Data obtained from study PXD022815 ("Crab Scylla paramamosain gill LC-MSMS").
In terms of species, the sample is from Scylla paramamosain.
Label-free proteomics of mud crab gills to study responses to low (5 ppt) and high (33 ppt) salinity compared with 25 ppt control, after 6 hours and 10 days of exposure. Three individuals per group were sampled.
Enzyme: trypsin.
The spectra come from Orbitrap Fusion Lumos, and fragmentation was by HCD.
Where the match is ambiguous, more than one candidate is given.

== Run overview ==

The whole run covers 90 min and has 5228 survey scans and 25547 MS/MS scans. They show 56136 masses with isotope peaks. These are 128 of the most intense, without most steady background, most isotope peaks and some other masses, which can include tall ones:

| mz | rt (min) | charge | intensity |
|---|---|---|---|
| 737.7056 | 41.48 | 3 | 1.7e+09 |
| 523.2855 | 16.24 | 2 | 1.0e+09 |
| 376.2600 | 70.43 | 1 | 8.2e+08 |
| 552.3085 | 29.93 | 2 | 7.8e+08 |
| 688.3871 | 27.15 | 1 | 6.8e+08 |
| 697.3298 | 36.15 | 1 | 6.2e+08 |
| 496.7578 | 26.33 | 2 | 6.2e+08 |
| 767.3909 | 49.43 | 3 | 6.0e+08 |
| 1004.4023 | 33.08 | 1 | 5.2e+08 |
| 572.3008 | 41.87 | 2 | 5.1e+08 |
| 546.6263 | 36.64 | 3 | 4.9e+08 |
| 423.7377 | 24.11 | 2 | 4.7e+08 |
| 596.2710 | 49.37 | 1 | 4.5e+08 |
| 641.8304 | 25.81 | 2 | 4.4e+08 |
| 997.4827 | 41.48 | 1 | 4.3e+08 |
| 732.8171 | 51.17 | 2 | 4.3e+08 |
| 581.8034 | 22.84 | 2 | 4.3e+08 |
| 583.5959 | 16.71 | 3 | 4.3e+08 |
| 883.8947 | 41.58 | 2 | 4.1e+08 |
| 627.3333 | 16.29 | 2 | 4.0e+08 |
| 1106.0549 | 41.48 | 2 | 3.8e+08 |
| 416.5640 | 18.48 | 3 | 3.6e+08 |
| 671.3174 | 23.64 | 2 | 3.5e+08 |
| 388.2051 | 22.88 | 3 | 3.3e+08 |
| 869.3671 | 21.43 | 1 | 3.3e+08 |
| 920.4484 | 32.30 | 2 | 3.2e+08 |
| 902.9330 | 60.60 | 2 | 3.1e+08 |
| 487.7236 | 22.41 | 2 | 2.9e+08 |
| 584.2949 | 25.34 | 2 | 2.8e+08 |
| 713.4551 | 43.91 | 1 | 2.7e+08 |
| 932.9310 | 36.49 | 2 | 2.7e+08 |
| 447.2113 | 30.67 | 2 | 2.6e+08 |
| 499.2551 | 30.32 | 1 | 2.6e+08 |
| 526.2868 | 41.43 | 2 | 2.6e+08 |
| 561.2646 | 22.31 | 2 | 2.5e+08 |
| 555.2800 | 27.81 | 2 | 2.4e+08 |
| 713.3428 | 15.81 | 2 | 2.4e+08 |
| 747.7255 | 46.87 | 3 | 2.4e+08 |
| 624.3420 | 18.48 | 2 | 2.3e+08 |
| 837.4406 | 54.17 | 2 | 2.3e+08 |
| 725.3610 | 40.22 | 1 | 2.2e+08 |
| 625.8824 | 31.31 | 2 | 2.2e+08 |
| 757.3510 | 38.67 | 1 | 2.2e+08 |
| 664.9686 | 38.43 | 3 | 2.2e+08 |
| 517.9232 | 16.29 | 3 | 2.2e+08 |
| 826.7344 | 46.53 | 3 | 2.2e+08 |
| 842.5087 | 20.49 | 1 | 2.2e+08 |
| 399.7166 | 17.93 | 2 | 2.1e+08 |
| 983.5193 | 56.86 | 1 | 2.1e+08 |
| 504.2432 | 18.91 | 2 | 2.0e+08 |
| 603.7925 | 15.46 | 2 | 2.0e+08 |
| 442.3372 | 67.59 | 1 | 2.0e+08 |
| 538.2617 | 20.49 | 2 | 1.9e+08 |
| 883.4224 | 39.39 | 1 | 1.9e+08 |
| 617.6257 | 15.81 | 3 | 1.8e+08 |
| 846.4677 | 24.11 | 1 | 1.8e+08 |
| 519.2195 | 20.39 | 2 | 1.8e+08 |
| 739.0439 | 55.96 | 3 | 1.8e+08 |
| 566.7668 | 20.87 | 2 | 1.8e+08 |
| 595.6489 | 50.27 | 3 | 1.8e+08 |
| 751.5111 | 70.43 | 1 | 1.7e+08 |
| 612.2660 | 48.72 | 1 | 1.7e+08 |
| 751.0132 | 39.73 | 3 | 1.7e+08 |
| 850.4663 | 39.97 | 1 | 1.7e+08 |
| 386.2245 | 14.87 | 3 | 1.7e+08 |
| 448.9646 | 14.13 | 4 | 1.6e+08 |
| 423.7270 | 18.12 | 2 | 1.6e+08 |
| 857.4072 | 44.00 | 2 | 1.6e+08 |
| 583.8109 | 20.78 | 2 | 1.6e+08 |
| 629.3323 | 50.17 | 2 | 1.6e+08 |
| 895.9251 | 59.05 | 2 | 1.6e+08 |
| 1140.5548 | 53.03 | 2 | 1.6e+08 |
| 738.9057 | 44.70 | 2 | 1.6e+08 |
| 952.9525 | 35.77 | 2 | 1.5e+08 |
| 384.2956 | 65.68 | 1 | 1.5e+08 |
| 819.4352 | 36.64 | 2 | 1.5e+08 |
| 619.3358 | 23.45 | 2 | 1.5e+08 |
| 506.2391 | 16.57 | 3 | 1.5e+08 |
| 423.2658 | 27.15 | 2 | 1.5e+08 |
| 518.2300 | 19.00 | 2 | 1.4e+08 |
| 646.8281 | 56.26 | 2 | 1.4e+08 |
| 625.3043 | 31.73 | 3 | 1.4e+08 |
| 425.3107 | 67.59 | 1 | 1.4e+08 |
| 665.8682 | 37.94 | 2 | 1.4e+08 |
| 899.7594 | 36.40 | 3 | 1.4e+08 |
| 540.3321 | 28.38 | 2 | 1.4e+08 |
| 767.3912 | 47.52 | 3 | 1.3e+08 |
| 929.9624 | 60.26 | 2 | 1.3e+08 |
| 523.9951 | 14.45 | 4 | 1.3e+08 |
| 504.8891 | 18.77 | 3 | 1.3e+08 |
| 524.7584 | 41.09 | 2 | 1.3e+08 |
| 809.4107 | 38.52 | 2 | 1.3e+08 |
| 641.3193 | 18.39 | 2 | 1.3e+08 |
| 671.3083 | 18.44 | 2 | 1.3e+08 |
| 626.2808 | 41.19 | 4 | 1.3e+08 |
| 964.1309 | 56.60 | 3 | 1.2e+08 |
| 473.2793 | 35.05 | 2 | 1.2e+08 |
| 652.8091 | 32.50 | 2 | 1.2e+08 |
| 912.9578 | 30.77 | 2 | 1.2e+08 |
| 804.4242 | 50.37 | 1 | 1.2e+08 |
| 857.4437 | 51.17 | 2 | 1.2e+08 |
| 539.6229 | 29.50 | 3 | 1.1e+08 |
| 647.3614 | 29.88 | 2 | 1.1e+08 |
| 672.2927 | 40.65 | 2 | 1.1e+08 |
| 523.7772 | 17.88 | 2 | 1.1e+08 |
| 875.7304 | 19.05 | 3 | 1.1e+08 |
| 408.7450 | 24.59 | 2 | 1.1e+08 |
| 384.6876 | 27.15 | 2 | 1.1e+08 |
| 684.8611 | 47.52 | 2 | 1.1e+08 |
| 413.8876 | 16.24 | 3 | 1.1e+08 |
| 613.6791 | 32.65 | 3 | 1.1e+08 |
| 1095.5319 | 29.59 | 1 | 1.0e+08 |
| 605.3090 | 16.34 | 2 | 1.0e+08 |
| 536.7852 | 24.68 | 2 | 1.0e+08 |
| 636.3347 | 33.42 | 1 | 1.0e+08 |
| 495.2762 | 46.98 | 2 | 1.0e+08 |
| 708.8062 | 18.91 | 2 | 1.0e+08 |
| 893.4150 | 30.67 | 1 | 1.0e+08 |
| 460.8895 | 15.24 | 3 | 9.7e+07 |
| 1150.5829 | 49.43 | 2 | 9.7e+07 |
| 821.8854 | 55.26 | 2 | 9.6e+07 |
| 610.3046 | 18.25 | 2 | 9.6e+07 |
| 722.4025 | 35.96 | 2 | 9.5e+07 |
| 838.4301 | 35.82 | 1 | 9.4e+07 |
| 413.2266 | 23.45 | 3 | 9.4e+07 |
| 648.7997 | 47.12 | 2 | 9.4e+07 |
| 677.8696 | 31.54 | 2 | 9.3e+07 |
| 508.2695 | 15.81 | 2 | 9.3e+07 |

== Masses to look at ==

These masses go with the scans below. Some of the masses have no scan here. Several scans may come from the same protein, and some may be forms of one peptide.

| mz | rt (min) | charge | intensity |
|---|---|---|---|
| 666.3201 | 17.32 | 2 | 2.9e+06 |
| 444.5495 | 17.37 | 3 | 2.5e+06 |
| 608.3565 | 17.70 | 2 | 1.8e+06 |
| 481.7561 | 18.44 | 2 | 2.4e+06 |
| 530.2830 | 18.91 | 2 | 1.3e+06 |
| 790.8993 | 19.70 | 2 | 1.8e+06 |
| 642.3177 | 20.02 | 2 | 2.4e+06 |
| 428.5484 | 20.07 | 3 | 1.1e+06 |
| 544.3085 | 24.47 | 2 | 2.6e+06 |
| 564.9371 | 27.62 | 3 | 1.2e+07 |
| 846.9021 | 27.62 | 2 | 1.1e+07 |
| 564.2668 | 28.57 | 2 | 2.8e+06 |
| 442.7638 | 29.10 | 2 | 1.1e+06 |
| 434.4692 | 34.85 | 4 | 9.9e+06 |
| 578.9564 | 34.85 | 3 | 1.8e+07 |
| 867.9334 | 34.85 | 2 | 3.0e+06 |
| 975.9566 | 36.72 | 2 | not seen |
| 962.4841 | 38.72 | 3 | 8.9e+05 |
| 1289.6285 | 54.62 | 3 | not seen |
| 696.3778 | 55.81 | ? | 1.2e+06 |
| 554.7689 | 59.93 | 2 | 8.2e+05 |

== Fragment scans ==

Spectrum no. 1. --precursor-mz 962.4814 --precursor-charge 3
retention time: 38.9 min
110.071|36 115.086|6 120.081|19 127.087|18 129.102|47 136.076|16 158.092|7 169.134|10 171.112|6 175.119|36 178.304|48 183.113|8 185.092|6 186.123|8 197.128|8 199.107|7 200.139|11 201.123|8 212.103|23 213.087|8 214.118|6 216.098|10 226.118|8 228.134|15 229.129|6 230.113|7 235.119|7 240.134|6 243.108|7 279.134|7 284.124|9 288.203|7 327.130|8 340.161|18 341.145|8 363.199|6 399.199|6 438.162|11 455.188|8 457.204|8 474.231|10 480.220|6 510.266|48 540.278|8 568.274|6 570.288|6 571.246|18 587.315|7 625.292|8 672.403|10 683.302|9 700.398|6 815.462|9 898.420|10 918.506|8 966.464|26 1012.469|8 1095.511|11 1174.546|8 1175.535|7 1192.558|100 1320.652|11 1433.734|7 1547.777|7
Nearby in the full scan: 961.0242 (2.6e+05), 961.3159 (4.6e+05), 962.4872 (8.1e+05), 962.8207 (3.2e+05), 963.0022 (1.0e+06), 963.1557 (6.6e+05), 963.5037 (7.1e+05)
Ions assigned: 175.119 is y1, 363.199 is y3, 510.266 is y4, 625.292 is y5, 966.464 is y9, 1095.511 is y10, 1192.558 is y11, 1320.652 is y12, 1433.734 is y13, 1547.777 is y14, 197.128 is b2, 540.278 is b5, 1012.469 is b9, 158.092 is y1-NH3, 1174.546 is y11-H2O, 1175.535 is y11-NH3, 169.134 is a2, 284.124 is internal PEG, 340.161 is internal PNQ, 341.145 is internal PEGG, 455.188 is internal PEGGN, 568.274 is internal PEGGNI, 120.081 is imm F
ID: VPNQTQNTELNVNLKPEGGNIDFTSR
Posterior probability: 0.99
From: Discoidal lipoprotein and beta-glucan binding protein (A0A7T1ND56)

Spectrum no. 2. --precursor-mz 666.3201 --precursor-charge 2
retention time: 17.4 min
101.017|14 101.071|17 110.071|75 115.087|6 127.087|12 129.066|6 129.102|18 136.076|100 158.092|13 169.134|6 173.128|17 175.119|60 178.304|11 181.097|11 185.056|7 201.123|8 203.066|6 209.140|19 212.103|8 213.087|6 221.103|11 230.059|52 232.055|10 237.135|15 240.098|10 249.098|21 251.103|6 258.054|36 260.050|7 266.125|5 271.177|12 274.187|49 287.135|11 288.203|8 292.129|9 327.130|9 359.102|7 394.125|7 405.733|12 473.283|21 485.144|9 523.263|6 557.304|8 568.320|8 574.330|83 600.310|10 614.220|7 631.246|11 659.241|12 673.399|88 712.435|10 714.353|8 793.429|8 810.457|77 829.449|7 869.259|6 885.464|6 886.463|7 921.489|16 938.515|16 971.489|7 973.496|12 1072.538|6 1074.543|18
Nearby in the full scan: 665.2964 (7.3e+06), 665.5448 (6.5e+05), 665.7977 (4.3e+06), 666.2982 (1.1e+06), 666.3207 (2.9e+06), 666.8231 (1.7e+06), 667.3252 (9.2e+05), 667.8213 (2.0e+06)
Ions assigned: 175.119 is y1, 288.203 is y2, 473.283 is y4, 574.330 is y5, 673.399 is y6, 810.457 is y7, 405.733 is y7++, 938.515 is y8, 394.125 is b3, 659.241 is b5, 158.092 is y1-NH3, 271.177 is y2-NH3, 557.304 is y5-NH3, 793.429 is y7-NH3, 921.489 is y8-NH3, 203.066 is a2, 631.246 is a5, 173.128 is internal VT-CO, 201.123 is internal VT, 209.140 is internal HV-CO, 237.135 is internal HV, 266.125 is internal QH, 287.135 is internal TGQ, 292.129 is internal YQ, 101.071 is imm Q, 110.071 is imm H, 136.076 is imm Y
ID: DDYQHVTGQLR
Posterior probability: 0.99
From: Discoidal lipoprotein and beta-glucan binding protein (A0A7T1ND56)

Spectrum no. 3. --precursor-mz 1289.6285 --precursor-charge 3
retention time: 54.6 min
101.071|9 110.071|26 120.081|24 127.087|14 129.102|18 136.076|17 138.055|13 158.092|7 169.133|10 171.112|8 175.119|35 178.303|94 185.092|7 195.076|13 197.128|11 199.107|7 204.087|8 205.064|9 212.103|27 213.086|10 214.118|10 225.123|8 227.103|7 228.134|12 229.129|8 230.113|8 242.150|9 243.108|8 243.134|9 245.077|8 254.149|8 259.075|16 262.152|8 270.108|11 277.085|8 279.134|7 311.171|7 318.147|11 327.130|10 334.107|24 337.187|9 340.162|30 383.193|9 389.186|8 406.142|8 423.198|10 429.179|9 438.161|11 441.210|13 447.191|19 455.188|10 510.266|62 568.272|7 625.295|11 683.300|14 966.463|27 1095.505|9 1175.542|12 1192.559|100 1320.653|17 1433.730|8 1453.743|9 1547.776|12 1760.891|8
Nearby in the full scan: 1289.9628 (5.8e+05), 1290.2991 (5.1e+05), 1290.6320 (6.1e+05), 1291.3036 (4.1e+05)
Against scan 1, the neutral mass is about 981.44 Da heavier. Recurring here: scan 1's y4, y5, y9, y10, y11, y12, y13 and y14.
Ions assigned: 175.119 is y1, 262.152 is y2, 510.266 is y4, 625.295 is y5, 966.463 is y9, 1095.505 is y10, 1192.559 is y11, 1320.653 is y12, 1433.730 is y13, 1547.776 is y14, 1760.891 is y16, 171.112 is b2, 318.147 is b3, 447.191 is b4, 158.092 is y1-NH3, 1175.542 is y11-NH3, 254.149 is b3-CH4SO, 383.193 is b4-CH4SO, 429.179 is b4-H2O, 311.171 is internal VPN, 334.107 is internal GM(ox)E, 340.162 is internal PNQ, 389.186 is internal LQM(ox), 441.210 is internal PNQT, 455.188 is internal PEGGN, 568.272 is internal PEGGNI, 101.071 is imm Q, 120.081 is imm F
ID: LGM(ox)ELQM(ox)FVPNQTQNTELNVNLKPEGGNIDFTSR
Posterior probability: 0.90
From: Discoidal lipoprotein and beta-glucan binding protein (A0A7T1ND56)

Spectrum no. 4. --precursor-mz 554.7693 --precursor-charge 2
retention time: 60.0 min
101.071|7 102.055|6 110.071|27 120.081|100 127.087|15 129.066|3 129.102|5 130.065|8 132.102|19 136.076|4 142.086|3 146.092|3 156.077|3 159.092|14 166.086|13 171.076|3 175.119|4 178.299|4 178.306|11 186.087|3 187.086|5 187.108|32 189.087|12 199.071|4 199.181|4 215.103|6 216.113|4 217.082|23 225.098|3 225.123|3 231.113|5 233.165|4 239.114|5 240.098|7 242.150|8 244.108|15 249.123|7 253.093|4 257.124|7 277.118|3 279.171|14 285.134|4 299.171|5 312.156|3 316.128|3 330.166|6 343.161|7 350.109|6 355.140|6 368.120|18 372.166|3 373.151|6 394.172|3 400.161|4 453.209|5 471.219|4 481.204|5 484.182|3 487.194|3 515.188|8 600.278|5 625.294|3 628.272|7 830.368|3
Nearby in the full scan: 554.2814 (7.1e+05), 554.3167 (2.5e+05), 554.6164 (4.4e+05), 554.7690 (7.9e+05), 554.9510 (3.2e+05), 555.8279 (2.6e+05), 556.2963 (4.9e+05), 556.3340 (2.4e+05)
Ions assigned: 132.102 is y1, 279.171 is y2, 217.082 is b2, 330.166 is b3, 830.368 is b7, 199.071 is b2-H2O, 312.156 is b3-H2O, 189.087 is a2, 299.171 is internal LQG, 355.140 is internal GWE-H2O, 372.166 is internal QGW, 373.151 is internal GWE, 101.071 is imm Q, 102.055 is imm E, 120.081 is imm F, 159.092 is imm W
ID: SELQGWEFL
Posterior probability: 0.95
From: Discoidal lipoprotein and beta-glucan binding protein (A0A7T1ND56)

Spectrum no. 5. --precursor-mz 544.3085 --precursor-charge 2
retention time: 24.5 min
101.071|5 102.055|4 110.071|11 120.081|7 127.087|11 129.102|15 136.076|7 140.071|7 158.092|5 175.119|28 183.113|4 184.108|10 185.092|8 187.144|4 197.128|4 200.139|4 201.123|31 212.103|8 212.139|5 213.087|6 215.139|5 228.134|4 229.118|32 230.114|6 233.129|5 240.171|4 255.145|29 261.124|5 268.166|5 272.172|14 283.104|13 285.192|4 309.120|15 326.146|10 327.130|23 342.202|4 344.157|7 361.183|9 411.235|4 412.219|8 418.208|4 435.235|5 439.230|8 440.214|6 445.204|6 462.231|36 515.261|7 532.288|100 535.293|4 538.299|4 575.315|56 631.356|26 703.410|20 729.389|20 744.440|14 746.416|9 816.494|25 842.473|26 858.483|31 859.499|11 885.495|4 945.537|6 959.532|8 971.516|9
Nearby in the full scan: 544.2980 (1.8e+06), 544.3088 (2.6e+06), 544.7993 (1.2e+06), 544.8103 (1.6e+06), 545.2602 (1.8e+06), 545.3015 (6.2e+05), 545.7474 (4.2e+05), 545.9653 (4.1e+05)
Ions assigned: 175.119 is y1, 361.183 is y3, 462.231 is y4, 575.315 is y5, 746.416 is y6, 859.499 is y7, 229.118 is b2, 342.202 is b3, 158.092 is y1-NH3, 344.157 is y3-NH3, 445.204 is y4-NH3, 729.389 is y6-NH3, 842.473 is y7-NH3, 971.516 is y8-NH3, 201.123 is a2, 102.055 is imm E
ID: VELK(carb)ITGER
Posterior probability: 0.90
From: Discoidal lipoprotein and beta-glucan binding protein (A0A7T1ND56)

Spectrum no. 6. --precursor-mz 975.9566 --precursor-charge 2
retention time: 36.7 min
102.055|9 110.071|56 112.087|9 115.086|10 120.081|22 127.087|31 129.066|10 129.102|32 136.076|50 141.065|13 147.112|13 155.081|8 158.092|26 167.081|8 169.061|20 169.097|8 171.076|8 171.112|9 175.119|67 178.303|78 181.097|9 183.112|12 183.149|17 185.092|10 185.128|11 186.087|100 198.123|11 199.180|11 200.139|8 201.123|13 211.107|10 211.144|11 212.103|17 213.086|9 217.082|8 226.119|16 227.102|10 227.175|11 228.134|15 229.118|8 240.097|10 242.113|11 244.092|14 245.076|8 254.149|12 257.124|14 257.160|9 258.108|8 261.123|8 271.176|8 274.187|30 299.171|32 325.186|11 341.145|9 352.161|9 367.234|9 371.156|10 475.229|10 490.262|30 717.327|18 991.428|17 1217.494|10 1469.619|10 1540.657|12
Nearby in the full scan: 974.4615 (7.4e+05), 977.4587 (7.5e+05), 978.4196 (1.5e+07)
Ions assigned: 175.119 is y1, 274.187 is y2, 490.262 is y4, 991.428 is y8, 186.087 is b2, 299.171 is b3, 257.160 is y2-NH3, 1217.494 is y10-NH3, 169.061 is b2-NH3, 158.092 is a2, 271.176 is a3, 102.055 is imm E, 112.087 is imm R-NH3, 136.076 is imm Y
ID: ANLLAAYQDEEQDSEVR
Posterior probability: 0.90
From: Discoidal lipoprotein and beta-glucan binding protein (A0A7T1ND56)

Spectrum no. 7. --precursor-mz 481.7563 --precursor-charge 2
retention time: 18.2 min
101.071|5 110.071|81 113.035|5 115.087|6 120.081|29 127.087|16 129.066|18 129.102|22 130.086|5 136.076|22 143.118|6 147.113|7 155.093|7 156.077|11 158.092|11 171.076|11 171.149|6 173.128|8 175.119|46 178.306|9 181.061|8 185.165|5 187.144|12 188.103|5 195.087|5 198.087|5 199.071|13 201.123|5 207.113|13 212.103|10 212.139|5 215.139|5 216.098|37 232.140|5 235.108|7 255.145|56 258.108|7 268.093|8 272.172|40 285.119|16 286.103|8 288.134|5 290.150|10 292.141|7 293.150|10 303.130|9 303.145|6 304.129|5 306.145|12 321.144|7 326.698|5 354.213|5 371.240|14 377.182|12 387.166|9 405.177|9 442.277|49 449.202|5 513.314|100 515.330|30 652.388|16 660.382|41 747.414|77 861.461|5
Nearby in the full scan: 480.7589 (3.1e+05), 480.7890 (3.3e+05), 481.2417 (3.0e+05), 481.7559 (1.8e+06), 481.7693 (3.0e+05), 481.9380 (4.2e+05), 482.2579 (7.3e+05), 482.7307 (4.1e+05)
Ions assigned: 175.119 is y1, 272.172 is y2, 371.240 is y3, 442.277 is y4, 513.314 is y5, 660.382 is y6, 747.414 is y7, 861.461 is y8, 216.098 is b2, 303.130 is b3, 158.092 is y1-NH3, 255.145 is y2-NH3, 354.213 is y3-NH3, 198.087 is b2-H2O, 199.071 is b2-NH3, 285.119 is b3-H2O, 286.103 is b3-NH3, 188.103 is a2, 207.113 is internal SF-CO, 235.108 is internal SF, 288.134 is internal SFA-H2O, 290.150 is internal FAA, 306.145 is internal SFA, 377.182 is internal SFAA, 120.081 is imm F
ID: TNSFAAVPR
Posterior probability: 0.99
From: Discoidal lipoprotein and beta-glucan binding protein (A0A7T1ND56)

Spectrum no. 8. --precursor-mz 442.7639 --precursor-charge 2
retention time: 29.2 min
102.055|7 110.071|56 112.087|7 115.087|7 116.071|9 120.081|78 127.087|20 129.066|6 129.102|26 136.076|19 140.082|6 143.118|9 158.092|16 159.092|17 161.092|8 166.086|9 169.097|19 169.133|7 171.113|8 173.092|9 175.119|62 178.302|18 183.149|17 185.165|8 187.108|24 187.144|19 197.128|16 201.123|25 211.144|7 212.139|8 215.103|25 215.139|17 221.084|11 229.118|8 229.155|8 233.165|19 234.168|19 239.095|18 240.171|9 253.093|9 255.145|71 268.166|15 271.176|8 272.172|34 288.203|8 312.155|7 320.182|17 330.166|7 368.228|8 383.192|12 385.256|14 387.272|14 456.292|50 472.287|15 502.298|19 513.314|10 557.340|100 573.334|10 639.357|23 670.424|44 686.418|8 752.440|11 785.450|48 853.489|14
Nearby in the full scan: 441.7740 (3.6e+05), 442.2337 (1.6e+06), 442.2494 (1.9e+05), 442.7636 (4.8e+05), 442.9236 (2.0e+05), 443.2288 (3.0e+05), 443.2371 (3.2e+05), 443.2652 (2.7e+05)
Ions assigned: 175.119 is y1, 272.172 is y2, 385.256 is y3, 456.292 is y4, 229.118 is b2, 330.166 is b3, 158.092 is y1-NH3, 255.145 is y2-NH3, 368.228 is y3-NH3, 312.155 is b3-H2O, 102.055 is a1, 201.123 is a2, 112.087 is imm R-NH3
ID: EVTVALPR
Posterior probability: 0.90

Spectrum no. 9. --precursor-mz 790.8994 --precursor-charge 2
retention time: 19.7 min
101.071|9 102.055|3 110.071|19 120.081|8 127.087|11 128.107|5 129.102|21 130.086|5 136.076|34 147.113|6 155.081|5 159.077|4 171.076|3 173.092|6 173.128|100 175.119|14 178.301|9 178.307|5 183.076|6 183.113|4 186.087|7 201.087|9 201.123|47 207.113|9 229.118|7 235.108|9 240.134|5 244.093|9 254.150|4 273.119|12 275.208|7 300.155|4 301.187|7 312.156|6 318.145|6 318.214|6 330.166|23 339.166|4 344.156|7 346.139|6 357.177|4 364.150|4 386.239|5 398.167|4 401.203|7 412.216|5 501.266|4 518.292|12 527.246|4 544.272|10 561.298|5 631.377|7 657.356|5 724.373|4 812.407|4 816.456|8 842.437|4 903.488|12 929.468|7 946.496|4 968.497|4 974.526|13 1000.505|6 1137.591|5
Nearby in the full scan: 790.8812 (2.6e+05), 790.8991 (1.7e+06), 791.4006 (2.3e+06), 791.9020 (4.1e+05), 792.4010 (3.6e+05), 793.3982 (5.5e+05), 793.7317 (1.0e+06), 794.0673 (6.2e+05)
Ions assigned: none
ID: unknown

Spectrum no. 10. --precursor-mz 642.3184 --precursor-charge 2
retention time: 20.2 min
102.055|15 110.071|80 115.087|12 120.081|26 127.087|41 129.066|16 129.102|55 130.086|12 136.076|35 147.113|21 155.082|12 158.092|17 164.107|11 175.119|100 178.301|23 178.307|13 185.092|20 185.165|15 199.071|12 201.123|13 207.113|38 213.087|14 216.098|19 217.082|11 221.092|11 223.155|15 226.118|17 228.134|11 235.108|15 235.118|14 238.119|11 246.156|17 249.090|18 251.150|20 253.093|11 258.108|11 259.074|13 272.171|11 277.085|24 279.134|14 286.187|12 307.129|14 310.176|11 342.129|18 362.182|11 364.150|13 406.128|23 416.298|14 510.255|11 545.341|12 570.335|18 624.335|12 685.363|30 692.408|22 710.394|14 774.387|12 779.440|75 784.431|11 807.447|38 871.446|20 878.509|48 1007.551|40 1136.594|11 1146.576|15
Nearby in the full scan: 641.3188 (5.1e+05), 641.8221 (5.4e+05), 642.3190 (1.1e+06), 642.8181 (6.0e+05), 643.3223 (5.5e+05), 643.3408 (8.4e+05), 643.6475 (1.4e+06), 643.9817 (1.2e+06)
Ions assigned: 175.119 is y1, 416.298 is y3, 545.341 is y4, 692.408 is y5, 779.440 is y6, 878.509 is y7, 1007.551 is y8, 1136.594 is y9, 277.085 is b2, 406.128 is b3, 158.092 is y1-NH3, 286.187 is y2-NH3, 213.087 is b2-CH4SO, 259.074 is b2-H2O, 342.129 is b3-CH4SO, 249.090 is a2, 364.150 is internal SFE, 102.055 is imm E, 120.081 is imm F
ID: M(ox)EEVSFEIKR
Posterior probability: 0.99
From: Discoidal lipoprotein and beta-glucan binding protein (A0A7T1ND56)

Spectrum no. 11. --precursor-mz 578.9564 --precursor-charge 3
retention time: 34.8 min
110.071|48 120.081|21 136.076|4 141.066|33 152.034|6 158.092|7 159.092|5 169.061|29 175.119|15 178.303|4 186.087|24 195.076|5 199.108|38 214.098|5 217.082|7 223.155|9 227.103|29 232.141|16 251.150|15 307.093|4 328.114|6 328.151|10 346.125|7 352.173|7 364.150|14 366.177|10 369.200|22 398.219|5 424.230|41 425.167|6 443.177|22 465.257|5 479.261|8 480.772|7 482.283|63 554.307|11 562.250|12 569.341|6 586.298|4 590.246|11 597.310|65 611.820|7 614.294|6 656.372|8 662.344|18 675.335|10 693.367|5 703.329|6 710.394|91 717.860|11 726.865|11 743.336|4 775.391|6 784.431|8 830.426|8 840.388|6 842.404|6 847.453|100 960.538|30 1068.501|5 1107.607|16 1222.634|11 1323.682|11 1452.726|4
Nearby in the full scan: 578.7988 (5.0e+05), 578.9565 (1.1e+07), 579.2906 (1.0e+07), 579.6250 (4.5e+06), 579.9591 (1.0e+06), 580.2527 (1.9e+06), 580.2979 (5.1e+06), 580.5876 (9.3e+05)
Ions assigned: 175.119 is y1, 232.141 is y2, 369.200 is y3, 482.283 is y4, 597.310 is y5, 710.394 is y6, 847.453 is y7, 424.230 is y7++, 960.538 is y8, 480.772 is y8++, 1107.607 is y9, 554.307 is y9++, 1222.634 is y10, 611.820 is y10++, 1323.682 is y11, 662.344 is y11++, 1452.726 is y12, 726.865 is y12++, 775.391 is y13++, 186.087 is b2, 352.173 is y3-NH3, 465.257 is y4-NH3, 693.367 is y6-NH3, 830.426 is y7-NH3, 717.860 is y12-H2O++, 169.061 is b2-NH3, 158.092 is a2, 199.108 is internal PE-CO, 217.082 is internal TD, 223.155 is internal LH-CO, 227.103 is internal PE, 251.150 is internal LH, 328.114 is internal ETD-H2O, 328.151 is internal PET, 346.125 is internal ETD, 364.150 is internal TDF, 366.177 is internal HLD, 398.219 is internal FLH, 443.177 is internal PETD, 479.261 is internal LHLD, 590.246 is internal PETDF, 703.329 is internal PETDFL, 110.071 is imm H, 120.081 is imm F
ID: ANPETDFLHLDIHGR
Posterior probability: 0.99
From: Discoidal lipoprotein and beta-glucan binding protein (A0A7T1ND56)

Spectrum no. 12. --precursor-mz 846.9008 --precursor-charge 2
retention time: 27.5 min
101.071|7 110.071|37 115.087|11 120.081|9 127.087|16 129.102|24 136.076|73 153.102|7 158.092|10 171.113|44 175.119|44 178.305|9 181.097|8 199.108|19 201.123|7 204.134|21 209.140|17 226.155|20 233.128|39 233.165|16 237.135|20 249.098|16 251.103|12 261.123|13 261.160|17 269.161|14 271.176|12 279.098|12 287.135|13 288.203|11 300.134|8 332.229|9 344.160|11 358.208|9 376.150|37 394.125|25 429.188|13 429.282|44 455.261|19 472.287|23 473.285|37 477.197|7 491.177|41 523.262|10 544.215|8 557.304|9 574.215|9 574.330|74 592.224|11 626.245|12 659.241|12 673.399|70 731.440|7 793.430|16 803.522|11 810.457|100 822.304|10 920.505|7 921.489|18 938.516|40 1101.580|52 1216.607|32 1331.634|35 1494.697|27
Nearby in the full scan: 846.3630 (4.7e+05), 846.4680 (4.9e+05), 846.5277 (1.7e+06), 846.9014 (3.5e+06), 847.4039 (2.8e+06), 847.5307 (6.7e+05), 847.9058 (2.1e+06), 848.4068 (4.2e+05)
Relative to scan 2, this peptide measures about 361.16 Da heavier. Shared peaks include that scan's y1, y2, y4, y5, y6, y7 and y8.
Ions assigned: 175.119 is y1, 288.203 is y2, 473.285 is y4, 574.330 is y5, 673.399 is y6, 810.457 is y7, 938.516 is y8, 1101.580 is y9, 1216.607 is y10, 1331.634 is y11, 1494.697 is y12, 199.108 is b2, 477.197 is b4, 592.224 is b5, 158.092 is y1-NH3, 271.176 is y2-NH3, 557.304 is y5-NH3, 793.430 is y7-NH3, 920.505 is y8-H2O, 921.489 is y8-NH3, 181.097 is b2-H2O, 344.160 is b3-H2O, 574.215 is b5-H2O, 171.113 is a2, 201.123 is internal VT, 209.140 is internal HV-CO, 233.128 is internal PY-CO, 237.135 is internal HV, 251.103 is internal YD-CO, 261.123 is internal PY, 279.098 is internal YD, 287.135 is internal TGQ, 376.150 is internal PYD, 394.125 is internal YDD, 429.188 is internal YQH, 491.177 is internal PYDD, 544.215 is internal DYQH, 101.071 is imm Q, 110.071 is imm H, 136.076 is imm Y
ID: TPYDDYQHVTGQLR
Posterior probability: 0.99
From: Discoidal lipoprotein and beta-glucan binding protein (A0A7T1ND56)

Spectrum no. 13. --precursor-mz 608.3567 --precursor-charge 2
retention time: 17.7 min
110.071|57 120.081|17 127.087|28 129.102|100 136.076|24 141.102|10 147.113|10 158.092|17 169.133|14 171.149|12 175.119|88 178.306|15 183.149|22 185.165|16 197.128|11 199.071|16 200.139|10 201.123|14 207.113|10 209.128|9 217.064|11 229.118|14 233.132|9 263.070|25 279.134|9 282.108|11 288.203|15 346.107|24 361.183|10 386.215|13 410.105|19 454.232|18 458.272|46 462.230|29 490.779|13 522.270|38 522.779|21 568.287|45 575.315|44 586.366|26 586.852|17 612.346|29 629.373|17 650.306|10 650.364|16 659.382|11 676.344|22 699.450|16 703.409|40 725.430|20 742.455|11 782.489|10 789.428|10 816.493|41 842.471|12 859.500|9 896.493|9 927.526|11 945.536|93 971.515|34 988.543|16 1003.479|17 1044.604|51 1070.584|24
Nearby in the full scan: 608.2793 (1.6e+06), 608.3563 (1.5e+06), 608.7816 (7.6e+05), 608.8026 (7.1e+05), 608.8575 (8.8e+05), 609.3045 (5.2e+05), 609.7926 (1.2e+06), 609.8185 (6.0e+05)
Ions assigned: none
ID: no confident match

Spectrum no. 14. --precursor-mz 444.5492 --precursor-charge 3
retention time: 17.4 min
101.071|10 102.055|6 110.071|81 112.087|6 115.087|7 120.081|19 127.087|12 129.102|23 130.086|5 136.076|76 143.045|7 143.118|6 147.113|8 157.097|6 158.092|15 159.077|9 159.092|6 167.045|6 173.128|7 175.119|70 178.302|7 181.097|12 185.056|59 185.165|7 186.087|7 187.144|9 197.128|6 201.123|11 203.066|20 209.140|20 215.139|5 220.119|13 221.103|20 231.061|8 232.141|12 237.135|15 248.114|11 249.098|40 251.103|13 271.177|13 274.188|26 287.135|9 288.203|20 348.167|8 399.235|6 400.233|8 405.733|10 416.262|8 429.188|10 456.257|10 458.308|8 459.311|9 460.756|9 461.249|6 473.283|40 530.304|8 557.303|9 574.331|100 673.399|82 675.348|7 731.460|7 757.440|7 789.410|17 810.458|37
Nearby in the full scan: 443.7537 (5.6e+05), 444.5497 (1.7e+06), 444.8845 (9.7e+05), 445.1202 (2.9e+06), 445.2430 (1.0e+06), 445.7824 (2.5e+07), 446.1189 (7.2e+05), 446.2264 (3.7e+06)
Same neutral mass as scan 2, in a different charge state and at about the same time. The peaks in common include scan 2's y1, y2, y4, y5, y6, y7 and y7++.
Ions assigned: 175.119 is y1, 288.203 is y2, 416.262 is y3, 473.283 is y4, 574.331 is y5, 673.399 is y6, 810.458 is y7, 405.733 is y7++, 231.061 is b2, 158.092 is y1-NH3, 271.177 is y2-NH3, 399.235 is y3-NH3, 456.257 is y4-NH3, 557.303 is y5-NH3, 460.756 is y8-H2O++, 461.249 is y8-NH3++, 203.066 is a2, 159.077 is internal TG, 173.128 is internal VT-CO, 186.087 is internal GQ, 201.123 is internal VT, 209.140 is internal HV-CO, 237.135 is internal HV, 287.135 is internal TGQ, 429.188 is internal YQH, 101.071 is imm Q, 110.071 is imm H, 112.087 is imm R-NH3, 136.076 is imm Y
ID: DDYQHVTGQLR
Posterior probability: 0.99
From: Discoidal lipoprotein and beta-glucan binding protein (A0A7T1ND56)

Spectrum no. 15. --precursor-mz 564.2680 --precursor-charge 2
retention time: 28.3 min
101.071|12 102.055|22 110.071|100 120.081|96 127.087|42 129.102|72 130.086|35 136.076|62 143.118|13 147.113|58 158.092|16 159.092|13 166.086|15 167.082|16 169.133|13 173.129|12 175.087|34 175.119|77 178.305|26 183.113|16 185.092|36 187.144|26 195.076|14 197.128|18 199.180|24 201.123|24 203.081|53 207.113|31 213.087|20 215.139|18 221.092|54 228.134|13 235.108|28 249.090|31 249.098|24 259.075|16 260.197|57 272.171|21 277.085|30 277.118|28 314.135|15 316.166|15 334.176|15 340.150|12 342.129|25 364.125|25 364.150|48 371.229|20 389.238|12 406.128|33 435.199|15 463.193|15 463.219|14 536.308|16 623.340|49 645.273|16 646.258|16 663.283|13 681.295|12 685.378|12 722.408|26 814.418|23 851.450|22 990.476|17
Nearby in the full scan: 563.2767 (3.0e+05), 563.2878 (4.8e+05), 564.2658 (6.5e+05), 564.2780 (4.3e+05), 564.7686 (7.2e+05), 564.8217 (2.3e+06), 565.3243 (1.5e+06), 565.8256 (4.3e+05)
Relative to scan 10, this peptide measures about 156.10 Da lighter. Shared peaks include scan 10's b2 and b3. Shifted by that mass: scan 10's y3 to 260.197 (y2 here), y4 to 389.238 (y3 here), y5 to 536.308 (y4 here), y6 to 623.340 (y5 here), y7 to 722.408 (y6 here).
Ions assigned: 147.113 is y1, 260.197 is y2, 389.238 is y3, 536.308 is y4, 623.340 is y5, 722.408 is y6, 851.450 is y7, 277.085 is b2, 406.128 is b3, 129.102 is y1-H2O, 130.086 is y1-NH3, 371.229 is y3-H2O, 213.087 is b2-CH4SO, 259.075 is b2-H2O, 342.129 is b3-CH4SO, 249.090 is a2, 316.166 is internal VSF-H2O, 334.176 is internal VSF, 364.150 is internal SFE, 463.219 is internal EVSF, 102.055 is imm E, 120.081 is imm F
ID: M(ox)EEVSFEIK
Posterior probability: 0.99
From: Discoidal lipoprotein and beta-glucan binding protein (A0A7T1ND56)

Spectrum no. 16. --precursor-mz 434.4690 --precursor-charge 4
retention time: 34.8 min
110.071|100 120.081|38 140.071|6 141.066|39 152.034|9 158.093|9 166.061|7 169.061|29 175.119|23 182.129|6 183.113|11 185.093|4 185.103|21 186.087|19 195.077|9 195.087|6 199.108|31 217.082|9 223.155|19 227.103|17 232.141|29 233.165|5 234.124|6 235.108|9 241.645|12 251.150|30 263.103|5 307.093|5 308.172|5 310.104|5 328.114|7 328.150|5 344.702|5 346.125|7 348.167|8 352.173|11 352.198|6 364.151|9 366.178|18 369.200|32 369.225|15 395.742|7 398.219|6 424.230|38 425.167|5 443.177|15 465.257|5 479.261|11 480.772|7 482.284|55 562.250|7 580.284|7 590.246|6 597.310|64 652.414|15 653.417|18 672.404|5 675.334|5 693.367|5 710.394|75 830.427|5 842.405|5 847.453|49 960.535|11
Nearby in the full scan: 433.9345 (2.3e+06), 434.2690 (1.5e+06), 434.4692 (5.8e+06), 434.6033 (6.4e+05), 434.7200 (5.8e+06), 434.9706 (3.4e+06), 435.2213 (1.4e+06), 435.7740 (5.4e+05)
Same neutral mass as scan 11, in a different charge state and at about the same time. Shared peaks include scan 11's y3, y4, y5, y6, y7, y7++, y8 and y8++.
Ions assigned: 175.119 is y1, 232.141 is y2, 369.200 is y3, 185.103 is y3++, 482.284 is y4, 241.645 is y4++, 597.310 is y5, 710.394 is y6, 847.453 is y7, 424.230 is y7++, 960.535 is y8, 480.772 is y8++, 186.087 is b2, 352.173 is y3-NH3, 465.257 is y4-NH3, 580.284 is y5-NH3, 693.367 is y6-NH3, 830.427 is y7-NH3, 169.061 is b2-NH3, 158.093 is a2, 195.087 is internal HG, 199.108 is internal PE-CO, 217.082 is internal TD, 223.155 is internal LH-CO, 227.103 is internal PE, 235.108 is internal DF-CO, 251.150 is internal LH, 263.103 is internal DF, 308.172 is internal IHG, 328.114 is internal ETD-H2O, 328.150 is internal PET, 346.125 is internal ETD, 364.151 is internal TDF, 366.178 is internal HLD, 398.219 is internal FLH, 443.177 is internal PETD, 479.261 is internal LHLD, 590.246 is internal PETDF, 110.071 is imm H, 120.081 is imm F
ID: ANPETDFLHLDIHGR
Posterior probability: 0.99
From: Discoidal lipoprotein and beta-glucan binding protein (A0A7T1ND56)

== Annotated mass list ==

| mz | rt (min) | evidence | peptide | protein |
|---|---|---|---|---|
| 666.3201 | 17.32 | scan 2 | DDYQHVTGQLR | Discoidal lipoprotein and beta-glucan binding protein (A0A7T1ND56) |
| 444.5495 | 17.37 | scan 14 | DDYQHVTGQLR | Discoidal lipoprotein and beta-glucan binding protein (A0A7T1ND56) |
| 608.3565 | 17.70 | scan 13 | unknown | - |
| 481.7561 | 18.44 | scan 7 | TNSFAAVPR | Discoidal lipoprotein and beta-glucan binding protein (A0A7T1ND56) |
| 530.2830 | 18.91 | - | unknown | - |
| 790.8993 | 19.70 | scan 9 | unknown | - |
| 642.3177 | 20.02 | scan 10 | M(ox)EEVSFEIKR | Discoidal lipoprotein and beta-glucan binding protein (A0A7T1ND56) |
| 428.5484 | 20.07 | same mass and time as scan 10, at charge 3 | M(ox)EEVSFEIKR | Discoidal lipoprotein and beta-glucan binding protein (A0A7T1ND56) |
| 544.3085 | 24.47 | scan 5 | VELK(carb)ITGER | Discoidal lipoprotein and beta-glucan binding protein (A0A7T1ND56) |
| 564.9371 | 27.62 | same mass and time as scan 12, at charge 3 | TPYDDYQHVTGQLR | Discoidal lipoprotein and beta-glucan binding protein (A0A7T1ND56) |
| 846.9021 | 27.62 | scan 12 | TPYDDYQHVTGQLR | Discoidal lipoprotein and beta-glucan binding protein (A0A7T1ND56) |
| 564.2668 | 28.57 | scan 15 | M(ox)EEVSFEIK | Discoidal lipoprotein and beta-glucan binding protein (A0A7T1ND56) |
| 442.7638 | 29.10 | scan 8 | EVTVALPR | - |
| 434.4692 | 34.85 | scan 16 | ANPETDFLHLDIHGR | Discoidal lipoprotein and beta-glucan binding protein (A0A7T1ND56) |
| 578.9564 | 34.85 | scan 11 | ANPETDFLHLDIHGR | Discoidal lipoprotein and beta-glucan binding protein (A0A7T1ND56) |
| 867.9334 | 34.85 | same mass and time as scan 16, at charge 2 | ANPETDFLHLDIHGR | Discoidal lipoprotein and beta-glucan binding protein (A0A7T1ND56) |
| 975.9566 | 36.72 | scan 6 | ANLLAAYQDEEQDSEVR | Discoidal lipoprotein and beta-glucan binding protein (A0A7T1ND56) |
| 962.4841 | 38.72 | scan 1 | VPNQTQNTELNVNLKPEGGNIDFTSR | Discoidal lipoprotein and beta-glucan binding protein (A0A7T1ND56) |
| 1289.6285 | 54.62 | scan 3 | LGM(ox)ELQM(ox)FVPNQTQNTELNVNLKPEGGNIDFTSR | Discoidal lipoprotein and beta-glucan binding protein (A0A7T1ND56) |
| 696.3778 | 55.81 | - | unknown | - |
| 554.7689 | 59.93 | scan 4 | SELQGWEFL | Discoidal lipoprotein and beta-glucan binding protein (A0A7T1ND56) |

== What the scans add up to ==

- Scans 1, 2, 3, 4, 5, 6, 7, 10, 11, 12, 14, 15 and 16: 11 peptides of Discoidal lipoprotein and beta-glucan binding protein (A0A7T1ND56). These scans cover residues 515-531, 3026-3035, 3070-3078, 3102-3110, 3125-3138, 3165-3198, 3237-3251 and 3309-3317 of its 4831 residues.